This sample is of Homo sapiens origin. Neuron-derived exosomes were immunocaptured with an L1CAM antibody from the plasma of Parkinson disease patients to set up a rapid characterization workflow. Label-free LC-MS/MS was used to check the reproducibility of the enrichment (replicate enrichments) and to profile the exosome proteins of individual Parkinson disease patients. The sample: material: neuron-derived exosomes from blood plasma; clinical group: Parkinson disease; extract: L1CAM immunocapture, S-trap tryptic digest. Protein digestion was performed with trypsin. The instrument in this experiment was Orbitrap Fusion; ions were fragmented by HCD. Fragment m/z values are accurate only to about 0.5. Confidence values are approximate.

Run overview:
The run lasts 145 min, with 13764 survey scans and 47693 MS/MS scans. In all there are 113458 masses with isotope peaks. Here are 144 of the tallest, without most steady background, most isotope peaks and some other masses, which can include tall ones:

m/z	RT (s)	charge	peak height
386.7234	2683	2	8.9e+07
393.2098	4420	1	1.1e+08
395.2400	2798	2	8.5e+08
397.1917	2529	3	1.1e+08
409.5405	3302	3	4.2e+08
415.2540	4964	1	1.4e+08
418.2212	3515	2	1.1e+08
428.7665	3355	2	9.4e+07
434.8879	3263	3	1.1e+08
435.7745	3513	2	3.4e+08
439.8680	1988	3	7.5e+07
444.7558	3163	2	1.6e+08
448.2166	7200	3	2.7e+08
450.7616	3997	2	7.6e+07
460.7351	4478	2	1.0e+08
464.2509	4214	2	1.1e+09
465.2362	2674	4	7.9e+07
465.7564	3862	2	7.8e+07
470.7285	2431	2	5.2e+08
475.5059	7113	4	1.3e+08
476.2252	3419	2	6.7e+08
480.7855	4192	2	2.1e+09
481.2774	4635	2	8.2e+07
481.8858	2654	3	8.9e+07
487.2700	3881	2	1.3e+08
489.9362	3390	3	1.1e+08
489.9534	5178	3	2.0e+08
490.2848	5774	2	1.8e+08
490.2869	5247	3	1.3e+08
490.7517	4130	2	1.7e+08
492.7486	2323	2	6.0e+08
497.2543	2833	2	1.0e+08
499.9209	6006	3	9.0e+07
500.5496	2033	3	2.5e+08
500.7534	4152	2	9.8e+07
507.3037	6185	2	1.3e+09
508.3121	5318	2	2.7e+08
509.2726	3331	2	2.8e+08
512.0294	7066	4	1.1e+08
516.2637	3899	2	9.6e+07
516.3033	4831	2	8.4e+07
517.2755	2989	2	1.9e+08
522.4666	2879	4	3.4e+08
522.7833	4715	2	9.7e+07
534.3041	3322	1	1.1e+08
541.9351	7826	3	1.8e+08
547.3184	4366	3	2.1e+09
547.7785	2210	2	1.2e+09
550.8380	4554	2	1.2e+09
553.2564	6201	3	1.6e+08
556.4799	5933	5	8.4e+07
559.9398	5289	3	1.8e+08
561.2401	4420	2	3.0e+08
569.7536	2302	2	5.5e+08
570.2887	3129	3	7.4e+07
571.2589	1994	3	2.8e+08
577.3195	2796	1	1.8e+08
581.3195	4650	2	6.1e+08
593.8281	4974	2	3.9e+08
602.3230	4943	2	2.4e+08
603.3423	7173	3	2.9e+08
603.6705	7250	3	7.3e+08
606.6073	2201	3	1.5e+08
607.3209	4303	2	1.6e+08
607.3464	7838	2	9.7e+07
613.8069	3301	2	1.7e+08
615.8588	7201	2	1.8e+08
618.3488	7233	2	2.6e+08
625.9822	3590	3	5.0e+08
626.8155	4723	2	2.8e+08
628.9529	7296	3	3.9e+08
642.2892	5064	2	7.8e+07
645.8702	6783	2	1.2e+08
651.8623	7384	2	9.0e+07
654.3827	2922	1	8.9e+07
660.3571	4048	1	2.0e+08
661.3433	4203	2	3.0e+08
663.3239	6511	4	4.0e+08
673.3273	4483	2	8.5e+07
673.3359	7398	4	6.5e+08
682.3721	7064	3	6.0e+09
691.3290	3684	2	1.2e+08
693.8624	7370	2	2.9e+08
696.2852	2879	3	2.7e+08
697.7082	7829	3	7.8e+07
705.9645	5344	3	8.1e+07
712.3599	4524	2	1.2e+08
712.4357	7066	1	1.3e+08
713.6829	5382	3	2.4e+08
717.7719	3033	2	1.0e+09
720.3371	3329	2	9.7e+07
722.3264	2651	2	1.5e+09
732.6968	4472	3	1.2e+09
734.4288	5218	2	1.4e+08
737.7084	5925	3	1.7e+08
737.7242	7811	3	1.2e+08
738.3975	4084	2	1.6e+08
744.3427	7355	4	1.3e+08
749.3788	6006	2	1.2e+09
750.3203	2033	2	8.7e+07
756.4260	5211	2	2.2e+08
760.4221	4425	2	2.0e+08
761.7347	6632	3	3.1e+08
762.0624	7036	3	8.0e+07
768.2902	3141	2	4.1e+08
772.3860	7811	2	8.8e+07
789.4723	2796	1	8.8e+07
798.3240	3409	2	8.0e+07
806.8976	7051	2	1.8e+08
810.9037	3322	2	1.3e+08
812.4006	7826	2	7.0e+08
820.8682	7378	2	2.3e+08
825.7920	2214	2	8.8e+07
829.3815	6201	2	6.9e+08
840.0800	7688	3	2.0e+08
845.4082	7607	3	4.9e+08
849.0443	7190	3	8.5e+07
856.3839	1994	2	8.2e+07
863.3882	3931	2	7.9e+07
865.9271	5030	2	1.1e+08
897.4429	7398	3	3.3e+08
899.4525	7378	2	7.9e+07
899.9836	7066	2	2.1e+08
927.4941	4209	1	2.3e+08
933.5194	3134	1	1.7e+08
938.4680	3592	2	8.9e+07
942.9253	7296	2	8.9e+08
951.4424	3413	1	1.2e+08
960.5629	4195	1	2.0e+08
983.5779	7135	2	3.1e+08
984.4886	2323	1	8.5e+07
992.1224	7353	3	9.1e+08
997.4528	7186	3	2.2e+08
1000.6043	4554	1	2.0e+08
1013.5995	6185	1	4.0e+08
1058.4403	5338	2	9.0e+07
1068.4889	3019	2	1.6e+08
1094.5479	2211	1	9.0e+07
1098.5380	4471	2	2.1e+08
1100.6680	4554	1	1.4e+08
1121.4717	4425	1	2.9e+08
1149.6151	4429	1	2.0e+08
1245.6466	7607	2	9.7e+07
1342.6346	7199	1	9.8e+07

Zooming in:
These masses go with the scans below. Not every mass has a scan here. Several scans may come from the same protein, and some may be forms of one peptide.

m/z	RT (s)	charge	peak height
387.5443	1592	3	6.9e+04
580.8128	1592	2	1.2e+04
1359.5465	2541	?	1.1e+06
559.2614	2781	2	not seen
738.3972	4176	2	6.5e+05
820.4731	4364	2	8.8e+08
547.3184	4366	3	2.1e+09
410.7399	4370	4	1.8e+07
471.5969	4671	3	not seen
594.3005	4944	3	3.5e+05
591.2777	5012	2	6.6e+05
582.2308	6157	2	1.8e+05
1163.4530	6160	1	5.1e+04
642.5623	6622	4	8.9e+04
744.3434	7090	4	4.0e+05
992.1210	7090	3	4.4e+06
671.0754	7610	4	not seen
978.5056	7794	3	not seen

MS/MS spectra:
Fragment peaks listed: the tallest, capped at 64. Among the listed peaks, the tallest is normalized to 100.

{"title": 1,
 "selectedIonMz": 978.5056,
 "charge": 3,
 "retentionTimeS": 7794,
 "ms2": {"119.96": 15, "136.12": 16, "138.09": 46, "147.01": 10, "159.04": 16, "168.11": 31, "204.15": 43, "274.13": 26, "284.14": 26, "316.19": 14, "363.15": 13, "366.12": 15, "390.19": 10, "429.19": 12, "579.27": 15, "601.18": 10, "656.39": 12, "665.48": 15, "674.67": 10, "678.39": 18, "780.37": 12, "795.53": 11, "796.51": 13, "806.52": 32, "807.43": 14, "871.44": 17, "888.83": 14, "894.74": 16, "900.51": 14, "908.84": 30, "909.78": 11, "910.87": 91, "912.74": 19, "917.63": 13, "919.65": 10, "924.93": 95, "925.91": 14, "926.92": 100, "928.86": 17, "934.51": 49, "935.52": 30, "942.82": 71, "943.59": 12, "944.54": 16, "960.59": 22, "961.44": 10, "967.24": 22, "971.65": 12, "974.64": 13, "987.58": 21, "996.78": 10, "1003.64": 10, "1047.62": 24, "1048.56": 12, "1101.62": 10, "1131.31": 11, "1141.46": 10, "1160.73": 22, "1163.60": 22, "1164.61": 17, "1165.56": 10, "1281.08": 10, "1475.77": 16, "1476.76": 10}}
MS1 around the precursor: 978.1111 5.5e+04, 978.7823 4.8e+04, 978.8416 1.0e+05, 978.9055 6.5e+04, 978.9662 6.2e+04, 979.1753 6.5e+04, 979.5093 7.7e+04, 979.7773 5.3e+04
Match: FLEQQN[+0.9840]QVLQTKWELLQQVDTSTR (30%) / FLEQQNQVLQ[+0.9840]TKWELLQQVDTSTR (25%) / FLEQQ[+0.9840]NQVLQTKWELLQQVDTSTR (10%) / FLEQQNQ[+0.9840]VLQTKWELLQQVDTSTR (5%)
The peaks do not settle the modification site.
Marked peaks, assuming the first: 363.15 [y3], 579.27 [y5], 678.39 [y6], 806.52 [y7], 934.51 [y8], 1047.62 [y9], 1160.73 [y10], 1475.77 [y12], 390.19 [b3], 1101.62 [b9], 871.44 [b7-18], 960.59 [a8], 159.04 [Imm-W], 807.43 [y7 isotope], 935.52 [y8 isotope], 1048.56 [y9 isotope], 1476.76 [y12 isotope]

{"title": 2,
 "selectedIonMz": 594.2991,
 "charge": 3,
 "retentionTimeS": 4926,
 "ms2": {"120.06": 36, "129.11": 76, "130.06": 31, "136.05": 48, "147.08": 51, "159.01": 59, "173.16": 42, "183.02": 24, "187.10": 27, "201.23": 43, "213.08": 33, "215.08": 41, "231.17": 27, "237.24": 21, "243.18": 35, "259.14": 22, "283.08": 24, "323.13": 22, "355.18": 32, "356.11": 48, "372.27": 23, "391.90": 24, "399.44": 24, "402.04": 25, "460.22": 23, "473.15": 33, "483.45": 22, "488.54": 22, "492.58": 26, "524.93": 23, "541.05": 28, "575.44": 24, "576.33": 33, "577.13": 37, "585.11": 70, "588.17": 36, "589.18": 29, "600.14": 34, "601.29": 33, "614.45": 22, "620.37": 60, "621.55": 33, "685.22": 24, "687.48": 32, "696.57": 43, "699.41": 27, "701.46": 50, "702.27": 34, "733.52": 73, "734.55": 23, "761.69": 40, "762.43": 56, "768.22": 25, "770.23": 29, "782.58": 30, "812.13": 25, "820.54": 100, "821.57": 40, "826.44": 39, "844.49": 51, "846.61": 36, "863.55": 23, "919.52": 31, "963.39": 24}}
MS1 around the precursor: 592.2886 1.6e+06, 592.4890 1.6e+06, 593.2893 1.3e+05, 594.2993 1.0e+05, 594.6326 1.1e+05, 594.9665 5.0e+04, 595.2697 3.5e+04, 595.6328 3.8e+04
Match: EEMTKN[+0.9840]QVSLTC[+57.0215]LVK (90%) / EEMTKNQ[+0.9840]VSLTC[+57.0215]LVK (10%)
The peaks do not settle the modification site.
Marked peaks, assuming the first: 147.08 [y1], 620.37 [y5], 733.52 [y6], 820.54 [y7], 919.52 [y8], 460.22 [y8^2], 696.57 [y12^2], 826.44 [y14^2], 259.14 [b2], 768.22 [b13^2], 129.11 [y1-18], 372.27 [b3-18], 231.17 [a2], 734.55 [y6 isotope], 821.57 [y7 isotope]

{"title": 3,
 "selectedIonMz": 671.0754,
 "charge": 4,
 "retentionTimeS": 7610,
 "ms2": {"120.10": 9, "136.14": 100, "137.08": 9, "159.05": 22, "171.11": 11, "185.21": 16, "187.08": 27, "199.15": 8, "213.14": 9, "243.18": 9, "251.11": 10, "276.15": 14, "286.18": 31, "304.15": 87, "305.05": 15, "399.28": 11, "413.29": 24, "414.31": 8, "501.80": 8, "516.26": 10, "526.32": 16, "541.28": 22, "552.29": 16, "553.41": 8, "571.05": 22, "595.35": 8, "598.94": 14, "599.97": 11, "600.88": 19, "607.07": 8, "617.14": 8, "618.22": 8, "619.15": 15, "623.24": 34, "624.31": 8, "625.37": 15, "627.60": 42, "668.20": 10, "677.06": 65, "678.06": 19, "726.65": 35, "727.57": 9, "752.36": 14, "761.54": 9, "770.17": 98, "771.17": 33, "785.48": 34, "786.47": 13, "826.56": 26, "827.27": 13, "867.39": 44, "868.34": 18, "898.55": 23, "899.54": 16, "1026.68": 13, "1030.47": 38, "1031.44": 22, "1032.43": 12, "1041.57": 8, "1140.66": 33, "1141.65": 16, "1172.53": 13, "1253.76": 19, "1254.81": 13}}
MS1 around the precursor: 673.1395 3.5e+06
Match: RM[+15.9949]PC[+47.9847]AEDYLSVVLNQLC[+57.0215]VLHEK (85%)
Marked peaks: 413.29 [y3], 526.32 [y4], 625.37 [y5], 785.48 [y6], 898.55 [y7], 1026.68 [y8], 1140.66 [y9], 571.05 [y9^2], 1253.76 [y10], 627.60 [y10^2], 677.06 [y11^2], 726.65 [y12^2], 770.17 [y13^2], 826.56 [y14^2], 304.15 [b2], 552.29 [b4], 623.24 [b5], 752.36 [b6], 867.39 [b7], 1030.47 [b8], 286.18 [b2-18], 595.35 [a5], 276.15 [y2 or a2], 136.14 [Imm-Y], 414.31 [y3 isotope], 624.31 [b5 isotope], 786.47 [y6 isotope], 868.34 [b7 isotope], 899.54 [y7 isotope], 1031.44 [b8 isotope], 1141.65 [y9 isotope], 1254.81 [y10 isotope]

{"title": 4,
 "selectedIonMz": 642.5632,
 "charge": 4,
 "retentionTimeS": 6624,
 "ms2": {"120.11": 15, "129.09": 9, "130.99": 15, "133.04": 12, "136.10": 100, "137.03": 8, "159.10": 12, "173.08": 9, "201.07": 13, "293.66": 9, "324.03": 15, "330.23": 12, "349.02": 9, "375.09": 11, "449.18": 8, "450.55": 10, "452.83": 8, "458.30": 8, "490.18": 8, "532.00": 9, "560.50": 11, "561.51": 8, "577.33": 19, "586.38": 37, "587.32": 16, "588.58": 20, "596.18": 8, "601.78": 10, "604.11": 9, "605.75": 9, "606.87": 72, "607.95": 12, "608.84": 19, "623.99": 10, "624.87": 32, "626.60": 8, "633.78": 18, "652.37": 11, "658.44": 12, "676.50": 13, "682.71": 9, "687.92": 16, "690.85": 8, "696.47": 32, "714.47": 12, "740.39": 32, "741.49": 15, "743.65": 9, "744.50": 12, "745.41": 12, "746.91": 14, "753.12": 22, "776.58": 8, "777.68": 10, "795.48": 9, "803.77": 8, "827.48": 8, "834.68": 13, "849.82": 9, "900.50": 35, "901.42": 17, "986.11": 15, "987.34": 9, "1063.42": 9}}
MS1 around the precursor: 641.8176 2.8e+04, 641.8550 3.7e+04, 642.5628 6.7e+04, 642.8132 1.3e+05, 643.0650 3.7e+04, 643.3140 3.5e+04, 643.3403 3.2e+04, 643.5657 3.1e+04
Match: SANGPGLYLIHGPNLYC[+57.0215]YSDVEK (99%)
Marked peaks: 375.09 [y3], 490.18 [y4], 577.33 [y5], 740.39 [y6], 900.50 [y7], 1063.42 [y8], 986.11 [y16^2], 746.91 [y19^3], 827.48 [y22^3], 159.10 [b2], 330.23 [b4], 696.47 [b14^2], 753.12 [b15^2], 834.68 [b16^2], 129.09 [y1-18], 136.10 [Imm-Y], 741.49 [y6 isotope], 901.42 [y7 isotope]

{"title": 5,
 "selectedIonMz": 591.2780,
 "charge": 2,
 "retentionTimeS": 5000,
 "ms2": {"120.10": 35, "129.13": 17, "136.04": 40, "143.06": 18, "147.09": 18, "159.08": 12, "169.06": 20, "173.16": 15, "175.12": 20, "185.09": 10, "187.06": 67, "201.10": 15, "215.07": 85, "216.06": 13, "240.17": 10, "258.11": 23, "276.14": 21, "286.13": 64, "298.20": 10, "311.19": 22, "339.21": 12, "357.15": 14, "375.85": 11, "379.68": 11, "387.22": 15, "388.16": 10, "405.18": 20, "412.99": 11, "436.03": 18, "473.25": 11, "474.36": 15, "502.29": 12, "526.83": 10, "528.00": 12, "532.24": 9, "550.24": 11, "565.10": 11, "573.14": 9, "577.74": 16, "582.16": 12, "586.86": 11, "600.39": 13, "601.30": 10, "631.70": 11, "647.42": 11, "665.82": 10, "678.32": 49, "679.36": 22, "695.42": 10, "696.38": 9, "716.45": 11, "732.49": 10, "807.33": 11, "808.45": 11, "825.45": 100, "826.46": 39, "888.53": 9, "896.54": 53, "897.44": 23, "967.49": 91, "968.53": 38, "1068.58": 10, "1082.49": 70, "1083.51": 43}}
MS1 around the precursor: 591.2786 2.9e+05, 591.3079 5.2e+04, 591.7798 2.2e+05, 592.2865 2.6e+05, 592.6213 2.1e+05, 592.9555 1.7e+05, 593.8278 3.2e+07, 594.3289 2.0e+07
Match: VDAAFSWEEK (99%)
Marked peaks: 147.09 [y1], 276.14 [y2], 405.18 [y3], 678.32 [y5], 825.45 [y6], 896.54 [y7], 967.49 [y8], 1082.49 [y9], 215.07 [b2], 286.13 [b3], 357.15 [b4], 129.13 [y1-18], 387.22 [y3-18], 807.33 [y6-18], 339.21 [b4-18], 187.06 [a2], 258.11 [a3 or y2-18], 582.16 [precursor-18^2], 120.10 [Imm-F], 159.08 [Imm-W], 679.36 [y5 isotope], 826.46 [y6 isotope], 897.44 [y7 isotope], 968.53 [y8 isotope], 1083.51 [y9 isotope]

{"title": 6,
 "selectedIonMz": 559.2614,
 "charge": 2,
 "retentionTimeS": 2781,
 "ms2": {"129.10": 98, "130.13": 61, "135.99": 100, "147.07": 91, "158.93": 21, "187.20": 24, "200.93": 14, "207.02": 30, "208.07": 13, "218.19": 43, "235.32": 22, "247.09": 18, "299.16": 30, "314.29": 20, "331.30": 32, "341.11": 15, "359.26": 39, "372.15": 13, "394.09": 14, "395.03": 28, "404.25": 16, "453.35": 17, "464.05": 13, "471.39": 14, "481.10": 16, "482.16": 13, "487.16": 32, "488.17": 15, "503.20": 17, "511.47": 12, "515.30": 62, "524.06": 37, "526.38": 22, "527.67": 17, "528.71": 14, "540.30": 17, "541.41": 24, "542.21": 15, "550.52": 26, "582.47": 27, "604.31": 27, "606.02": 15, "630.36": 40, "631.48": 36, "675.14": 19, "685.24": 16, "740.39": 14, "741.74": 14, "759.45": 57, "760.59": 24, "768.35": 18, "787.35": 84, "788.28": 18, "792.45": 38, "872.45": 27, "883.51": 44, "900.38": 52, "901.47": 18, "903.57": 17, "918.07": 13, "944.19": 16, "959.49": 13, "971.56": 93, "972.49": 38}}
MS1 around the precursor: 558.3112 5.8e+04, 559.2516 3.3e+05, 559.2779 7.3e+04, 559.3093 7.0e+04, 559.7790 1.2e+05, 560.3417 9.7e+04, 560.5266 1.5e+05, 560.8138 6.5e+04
Match: unidentified

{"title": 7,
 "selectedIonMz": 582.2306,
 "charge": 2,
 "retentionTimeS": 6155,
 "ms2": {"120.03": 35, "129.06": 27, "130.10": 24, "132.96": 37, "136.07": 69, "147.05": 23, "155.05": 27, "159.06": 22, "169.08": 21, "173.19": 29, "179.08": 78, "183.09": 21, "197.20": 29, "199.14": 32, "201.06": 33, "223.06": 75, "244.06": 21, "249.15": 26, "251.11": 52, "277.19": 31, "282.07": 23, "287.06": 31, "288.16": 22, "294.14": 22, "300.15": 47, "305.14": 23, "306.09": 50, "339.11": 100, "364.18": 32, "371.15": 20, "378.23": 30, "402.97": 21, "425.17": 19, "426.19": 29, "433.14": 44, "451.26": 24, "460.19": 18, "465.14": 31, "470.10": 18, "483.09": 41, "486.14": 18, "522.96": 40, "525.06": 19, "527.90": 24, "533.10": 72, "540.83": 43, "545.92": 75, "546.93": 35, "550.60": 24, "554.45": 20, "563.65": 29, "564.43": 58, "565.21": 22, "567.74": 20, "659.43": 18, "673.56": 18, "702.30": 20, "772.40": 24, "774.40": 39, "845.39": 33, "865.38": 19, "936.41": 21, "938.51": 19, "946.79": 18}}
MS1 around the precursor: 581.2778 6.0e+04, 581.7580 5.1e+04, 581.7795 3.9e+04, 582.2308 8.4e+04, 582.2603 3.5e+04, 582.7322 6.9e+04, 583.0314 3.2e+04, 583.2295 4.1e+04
Match: SYLSMVGSC[+57.0215]C[+57.0215] (99%)
Marked peaks: 179.08 [y1], 339.11 [y2], 426.19 [y3], 483.09 [y4], 251.11 [b2], 364.18 [b3], 451.26 [b4], 433.14 [b4-18], 223.06 [a2], 136.07 [Imm-Y]

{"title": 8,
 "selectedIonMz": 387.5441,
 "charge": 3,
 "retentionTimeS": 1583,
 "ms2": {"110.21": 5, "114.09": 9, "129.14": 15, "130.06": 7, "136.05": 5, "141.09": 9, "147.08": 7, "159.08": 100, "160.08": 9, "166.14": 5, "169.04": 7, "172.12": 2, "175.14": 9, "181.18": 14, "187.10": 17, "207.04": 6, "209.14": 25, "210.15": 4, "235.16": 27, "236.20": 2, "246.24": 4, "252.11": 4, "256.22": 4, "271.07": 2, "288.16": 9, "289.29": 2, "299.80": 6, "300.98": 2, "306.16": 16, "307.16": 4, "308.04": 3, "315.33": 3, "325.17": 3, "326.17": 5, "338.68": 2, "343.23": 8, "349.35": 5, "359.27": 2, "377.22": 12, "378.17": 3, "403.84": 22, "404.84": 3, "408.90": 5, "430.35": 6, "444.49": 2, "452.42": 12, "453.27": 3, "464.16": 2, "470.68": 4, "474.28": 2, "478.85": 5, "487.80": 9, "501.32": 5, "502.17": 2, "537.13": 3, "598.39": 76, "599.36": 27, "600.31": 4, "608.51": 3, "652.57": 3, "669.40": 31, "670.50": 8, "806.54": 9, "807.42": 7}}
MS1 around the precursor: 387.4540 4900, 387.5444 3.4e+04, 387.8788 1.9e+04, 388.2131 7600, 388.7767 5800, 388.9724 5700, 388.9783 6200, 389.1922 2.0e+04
Match: SVAPHAPASPAR (99%)
Marked peaks: 175.14 [y1], 246.24 [y2], 343.23 [y3], 430.35 [y4], 501.32 [y5], 598.39 [y6], 299.80 [y6^2], 669.40 [y7], 806.54 [y8], 403.84 [y8^2], 452.42 [y9^2], 487.80 [y10^2], 187.10 [b2], 474.28 [b5-18], 159.08 [a2], 110.21 [Imm-H], 599.36 [y6 isotope], 670.50 [y7 isotope]

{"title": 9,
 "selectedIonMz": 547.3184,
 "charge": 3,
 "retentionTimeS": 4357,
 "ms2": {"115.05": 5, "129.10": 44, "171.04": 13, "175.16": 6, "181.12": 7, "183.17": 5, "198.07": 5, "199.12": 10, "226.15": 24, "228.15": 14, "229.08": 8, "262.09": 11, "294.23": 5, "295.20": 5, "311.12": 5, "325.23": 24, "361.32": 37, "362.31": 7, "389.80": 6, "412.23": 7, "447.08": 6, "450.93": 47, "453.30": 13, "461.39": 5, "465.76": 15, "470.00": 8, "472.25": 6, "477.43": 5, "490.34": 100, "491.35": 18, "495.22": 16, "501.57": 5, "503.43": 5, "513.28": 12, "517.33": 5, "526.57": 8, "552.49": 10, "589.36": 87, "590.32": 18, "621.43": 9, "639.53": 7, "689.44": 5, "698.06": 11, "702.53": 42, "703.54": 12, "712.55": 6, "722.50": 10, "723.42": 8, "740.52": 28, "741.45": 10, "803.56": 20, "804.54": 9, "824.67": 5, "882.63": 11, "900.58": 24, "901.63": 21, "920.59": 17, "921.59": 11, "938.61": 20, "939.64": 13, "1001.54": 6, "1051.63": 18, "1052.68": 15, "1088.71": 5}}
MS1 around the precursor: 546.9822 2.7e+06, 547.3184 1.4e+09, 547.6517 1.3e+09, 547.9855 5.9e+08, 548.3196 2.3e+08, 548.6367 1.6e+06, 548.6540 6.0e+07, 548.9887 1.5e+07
Match: KVPQVSTPTLVEVSR (99%)
Marked peaks: 175.16 [y1], 262.09 [y2], 361.32 [y3], 181.12 [y3^2], 490.34 [y4], 589.36 [y5], 702.53 [y6], 803.56 [y7], 900.58 [y8], 450.93 [y8^2], 1001.54 [y9], 501.57 [y9^2], 1088.71 [y10], 228.15 [b2], 325.23 [b3], 453.30 [b4], 552.49 [b5], 639.53 [b6], 740.52 [b7], 938.61 [b9], 470.00 [b9^2], 1051.63 [b10], 526.57 [b10^2], 472.25 [y4-18], 698.06 [y13-18^2], 621.43 [b6-18], 722.50 [b7-18], 920.59 [b9-18], 517.33 [b10-18^2], 362.31 [y3 isotope], 491.35 [y4 isotope], 590.32 [y5 isotope], 703.54 [y6 isotope], 741.45 [b7 isotope], 804.54 [y7 isotope], 921.59 [b9-18 isotope], 939.64 [b9 isotope], 1052.68 [b10 isotope]

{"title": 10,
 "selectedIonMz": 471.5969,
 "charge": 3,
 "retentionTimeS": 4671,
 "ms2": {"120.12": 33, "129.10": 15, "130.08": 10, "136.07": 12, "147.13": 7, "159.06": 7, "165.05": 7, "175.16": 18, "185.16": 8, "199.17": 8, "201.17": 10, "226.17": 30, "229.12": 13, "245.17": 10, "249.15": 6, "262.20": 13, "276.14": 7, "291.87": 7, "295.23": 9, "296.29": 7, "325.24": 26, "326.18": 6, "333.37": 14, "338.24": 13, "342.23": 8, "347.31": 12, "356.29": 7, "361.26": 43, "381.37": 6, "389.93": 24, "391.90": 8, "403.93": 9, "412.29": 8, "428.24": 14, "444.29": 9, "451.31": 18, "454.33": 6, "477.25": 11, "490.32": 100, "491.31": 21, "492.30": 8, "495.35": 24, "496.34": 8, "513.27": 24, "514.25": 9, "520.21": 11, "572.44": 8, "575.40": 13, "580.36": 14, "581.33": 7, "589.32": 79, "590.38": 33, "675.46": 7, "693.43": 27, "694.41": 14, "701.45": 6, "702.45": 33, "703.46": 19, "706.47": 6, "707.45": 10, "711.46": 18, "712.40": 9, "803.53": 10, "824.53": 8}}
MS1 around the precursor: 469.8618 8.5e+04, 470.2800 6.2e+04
Compared with scan 9, this peptide measures about 227.16 Da lighter. Shared peaks include scan 9's y1, y2, y3, y4, y5, y6 and y7. Moved by the same mass: that scan's b4 to 226.17 (b2 here), b5 to 325.24 (b3 here), b6 to 412.29 (b4 here), b7 to 513.27 (b5 here), b9 to 711.46 (b7 here).
Match: PQVSTPTLVEVSR (99%)
Marked peaks: 175.16 [y1], 262.20 [y2], 361.26 [y3], 490.32 [y4], 589.32 [y5], 295.23 [y5^2], 702.45 [y6], 803.53 [y7], 226.17 [b2], 325.24 [b3], 412.29 [b4], 513.27 [b5], 711.46 [b7], 356.29 [b7^2], 824.53 [b8], 245.17 [y2-17], 572.44 [y5-17], 693.43 [b7-18], 347.31 [b7-18^2], 403.93 [b8-18^2], 491.31 [y4 isotope], 514.25 [b5 isotope], 590.38 [y5 isotope], 694.41 [b7-18 isotope], 703.46 [y6 isotope], 712.40 [b7 isotope]

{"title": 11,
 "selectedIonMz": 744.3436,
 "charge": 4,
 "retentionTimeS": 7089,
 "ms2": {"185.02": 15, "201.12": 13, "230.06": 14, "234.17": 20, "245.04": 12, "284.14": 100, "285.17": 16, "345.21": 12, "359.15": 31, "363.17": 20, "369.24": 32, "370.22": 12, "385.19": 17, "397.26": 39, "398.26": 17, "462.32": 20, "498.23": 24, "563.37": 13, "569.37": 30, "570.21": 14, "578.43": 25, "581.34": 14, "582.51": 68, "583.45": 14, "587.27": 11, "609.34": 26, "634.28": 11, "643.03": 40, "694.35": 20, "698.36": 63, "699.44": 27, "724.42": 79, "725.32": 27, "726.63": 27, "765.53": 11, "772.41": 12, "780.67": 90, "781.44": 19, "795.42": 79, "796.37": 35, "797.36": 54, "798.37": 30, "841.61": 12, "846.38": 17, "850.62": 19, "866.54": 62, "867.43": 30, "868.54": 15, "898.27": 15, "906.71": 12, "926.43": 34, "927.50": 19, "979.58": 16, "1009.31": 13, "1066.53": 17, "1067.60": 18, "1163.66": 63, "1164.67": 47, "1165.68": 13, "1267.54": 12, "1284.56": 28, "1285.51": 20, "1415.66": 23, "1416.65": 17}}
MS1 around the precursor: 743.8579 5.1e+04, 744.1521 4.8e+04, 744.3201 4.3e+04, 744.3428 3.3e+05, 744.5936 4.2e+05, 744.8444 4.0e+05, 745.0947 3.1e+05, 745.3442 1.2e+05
Match: SHC[+57.0215]IAEVENDEMPADLPSLAADFVESK (99%)
Marked peaks: 234.17 [y2], 363.17 [y3], 462.32 [y4], 609.34 [y5], 724.42 [y6], 795.42 [y7], 866.54 [y8], 979.58 [y9], 1066.53 [y10], 1163.66 [y11], 582.51 [y11^2], 780.67 [y15^2], 846.38 [y16^2], 385.19 [b3], 498.23 [b4], 569.37 [b5], 698.36 [b6], 797.36 [b7], 926.43 [b8], 578.43 [b10^2], 1284.56 [b11], 643.03 [b11^2], 1415.66 [b12], 906.71 [b16^2], 345.21 [y3-18], 1267.54 [b11-17], 570.21 [b5 isotope], 699.44 [b6 isotope], 725.32 [y6 isotope], 796.37 [y7 isotope], 798.37 [b7 isotope], 867.43 [y8 isotope], 927.50 [b8 isotope], 1164.67 [y11 isotope], 1285.51 [b11 isotope], 1416.65 [b12 isotope]

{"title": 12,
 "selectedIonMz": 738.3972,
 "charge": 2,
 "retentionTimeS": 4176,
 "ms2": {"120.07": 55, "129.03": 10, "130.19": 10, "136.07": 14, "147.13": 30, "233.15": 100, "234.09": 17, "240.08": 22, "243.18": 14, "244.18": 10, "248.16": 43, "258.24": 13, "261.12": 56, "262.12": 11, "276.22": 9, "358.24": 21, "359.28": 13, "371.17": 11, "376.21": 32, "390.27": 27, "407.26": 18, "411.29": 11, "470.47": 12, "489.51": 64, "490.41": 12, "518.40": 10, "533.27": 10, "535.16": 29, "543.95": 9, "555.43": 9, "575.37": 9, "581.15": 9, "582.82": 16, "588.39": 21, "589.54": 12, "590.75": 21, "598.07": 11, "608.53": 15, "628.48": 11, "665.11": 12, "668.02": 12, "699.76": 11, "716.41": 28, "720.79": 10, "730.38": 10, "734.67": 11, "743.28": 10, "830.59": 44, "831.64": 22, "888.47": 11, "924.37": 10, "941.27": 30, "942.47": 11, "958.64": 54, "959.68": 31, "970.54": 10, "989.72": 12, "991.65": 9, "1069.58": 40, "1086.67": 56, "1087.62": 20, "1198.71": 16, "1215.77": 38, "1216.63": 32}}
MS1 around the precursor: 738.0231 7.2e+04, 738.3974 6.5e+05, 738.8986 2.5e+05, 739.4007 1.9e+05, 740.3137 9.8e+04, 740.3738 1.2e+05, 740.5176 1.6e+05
Match: FLEQQNQVLQTK (99%)
Marked peaks: 147.13 [y1], 248.16 [y2], 376.21 [y3], 489.51 [y4], 588.39 [y5], 716.41 [y6], 830.59 [y7], 958.64 [y8], 1086.67 [y9], 543.95 [y9^2], 1215.77 [y10], 608.53 [y10^2], 665.11 [y11^2], 261.12 [b2], 390.27 [b3], 518.40 [b4], 888.47 [b7], 358.24 [y3-18], 1198.71 [y10-17], 243.18 [b2-18], 628.48 [b5-18], 743.28 [b6-17], 970.54 [b8-17], 233.15 [a2], 490.41 [y4 isotope], 831.64 [y7 isotope], 959.68 [y8 isotope], 1087.62 [y9 isotope], 1216.63 [y10 isotope]

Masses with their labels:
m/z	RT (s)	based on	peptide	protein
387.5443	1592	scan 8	SVAPHAPASPAR	APOA5
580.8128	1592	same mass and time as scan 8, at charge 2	SVAPHAPASPAR	APOA5
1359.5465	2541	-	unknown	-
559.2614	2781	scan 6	unknown	-
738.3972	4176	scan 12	FLEQQNQVLQTK	KRT1 (or a close relative), a contaminant
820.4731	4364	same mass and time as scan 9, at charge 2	KVPQVSTPTLVEVSR	ALB
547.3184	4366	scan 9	KVPQVSTPTLVEVSR	ALB
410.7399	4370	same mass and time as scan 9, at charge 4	KVPQVSTPTLVEVSR	ALB
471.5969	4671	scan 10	PQVSTPTLVEVSR	ALB
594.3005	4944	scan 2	EEMTKN[+0.9840]QVSLTC[+57.0215]LVK (site uncertain)	IGHG3 (or a close relative)
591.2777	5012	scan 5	VDAAFSWEEK	HPX
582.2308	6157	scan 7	SYLSMVGSC[+57.0215]C[+57.0215]	GC
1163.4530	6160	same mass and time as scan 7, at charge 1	SYLSMVGSC[+57.0215]C[+57.0215]	GC
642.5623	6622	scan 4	SANGPGLYLIHGPNLYC[+57.0215]YSDVEK	HPX
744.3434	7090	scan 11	SHC[+57.0215]IAEVENDEMPADLPSLAADFVESK	ALB
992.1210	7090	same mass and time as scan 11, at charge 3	SHC[+57.0215]IAEVENDEMPADLPSLAADFVESK	ALB
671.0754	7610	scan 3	RM[+15.9949]PC[+47.9847]AEDYLSVVLNQLC[+57.0215]VLHEK	ALB
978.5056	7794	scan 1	FLEQQN[+0.9840]QVLQTKWELLQQVDTSTR (only a guess)	KRT1 (or a close relative), a contaminant, if the peptide is right

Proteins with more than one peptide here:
- Scans 3, 9, 10 and 11: 4 peptides of Albumin (ALB, P02768). These scans cover residues 311-337, 438-452 and 469-490 of its 609 residues.
- Scans 4 and 5: 2 peptides of Hemopexin (HPX, P02790). These scans cover residues 308-317 and 419-441 of its 462 residues.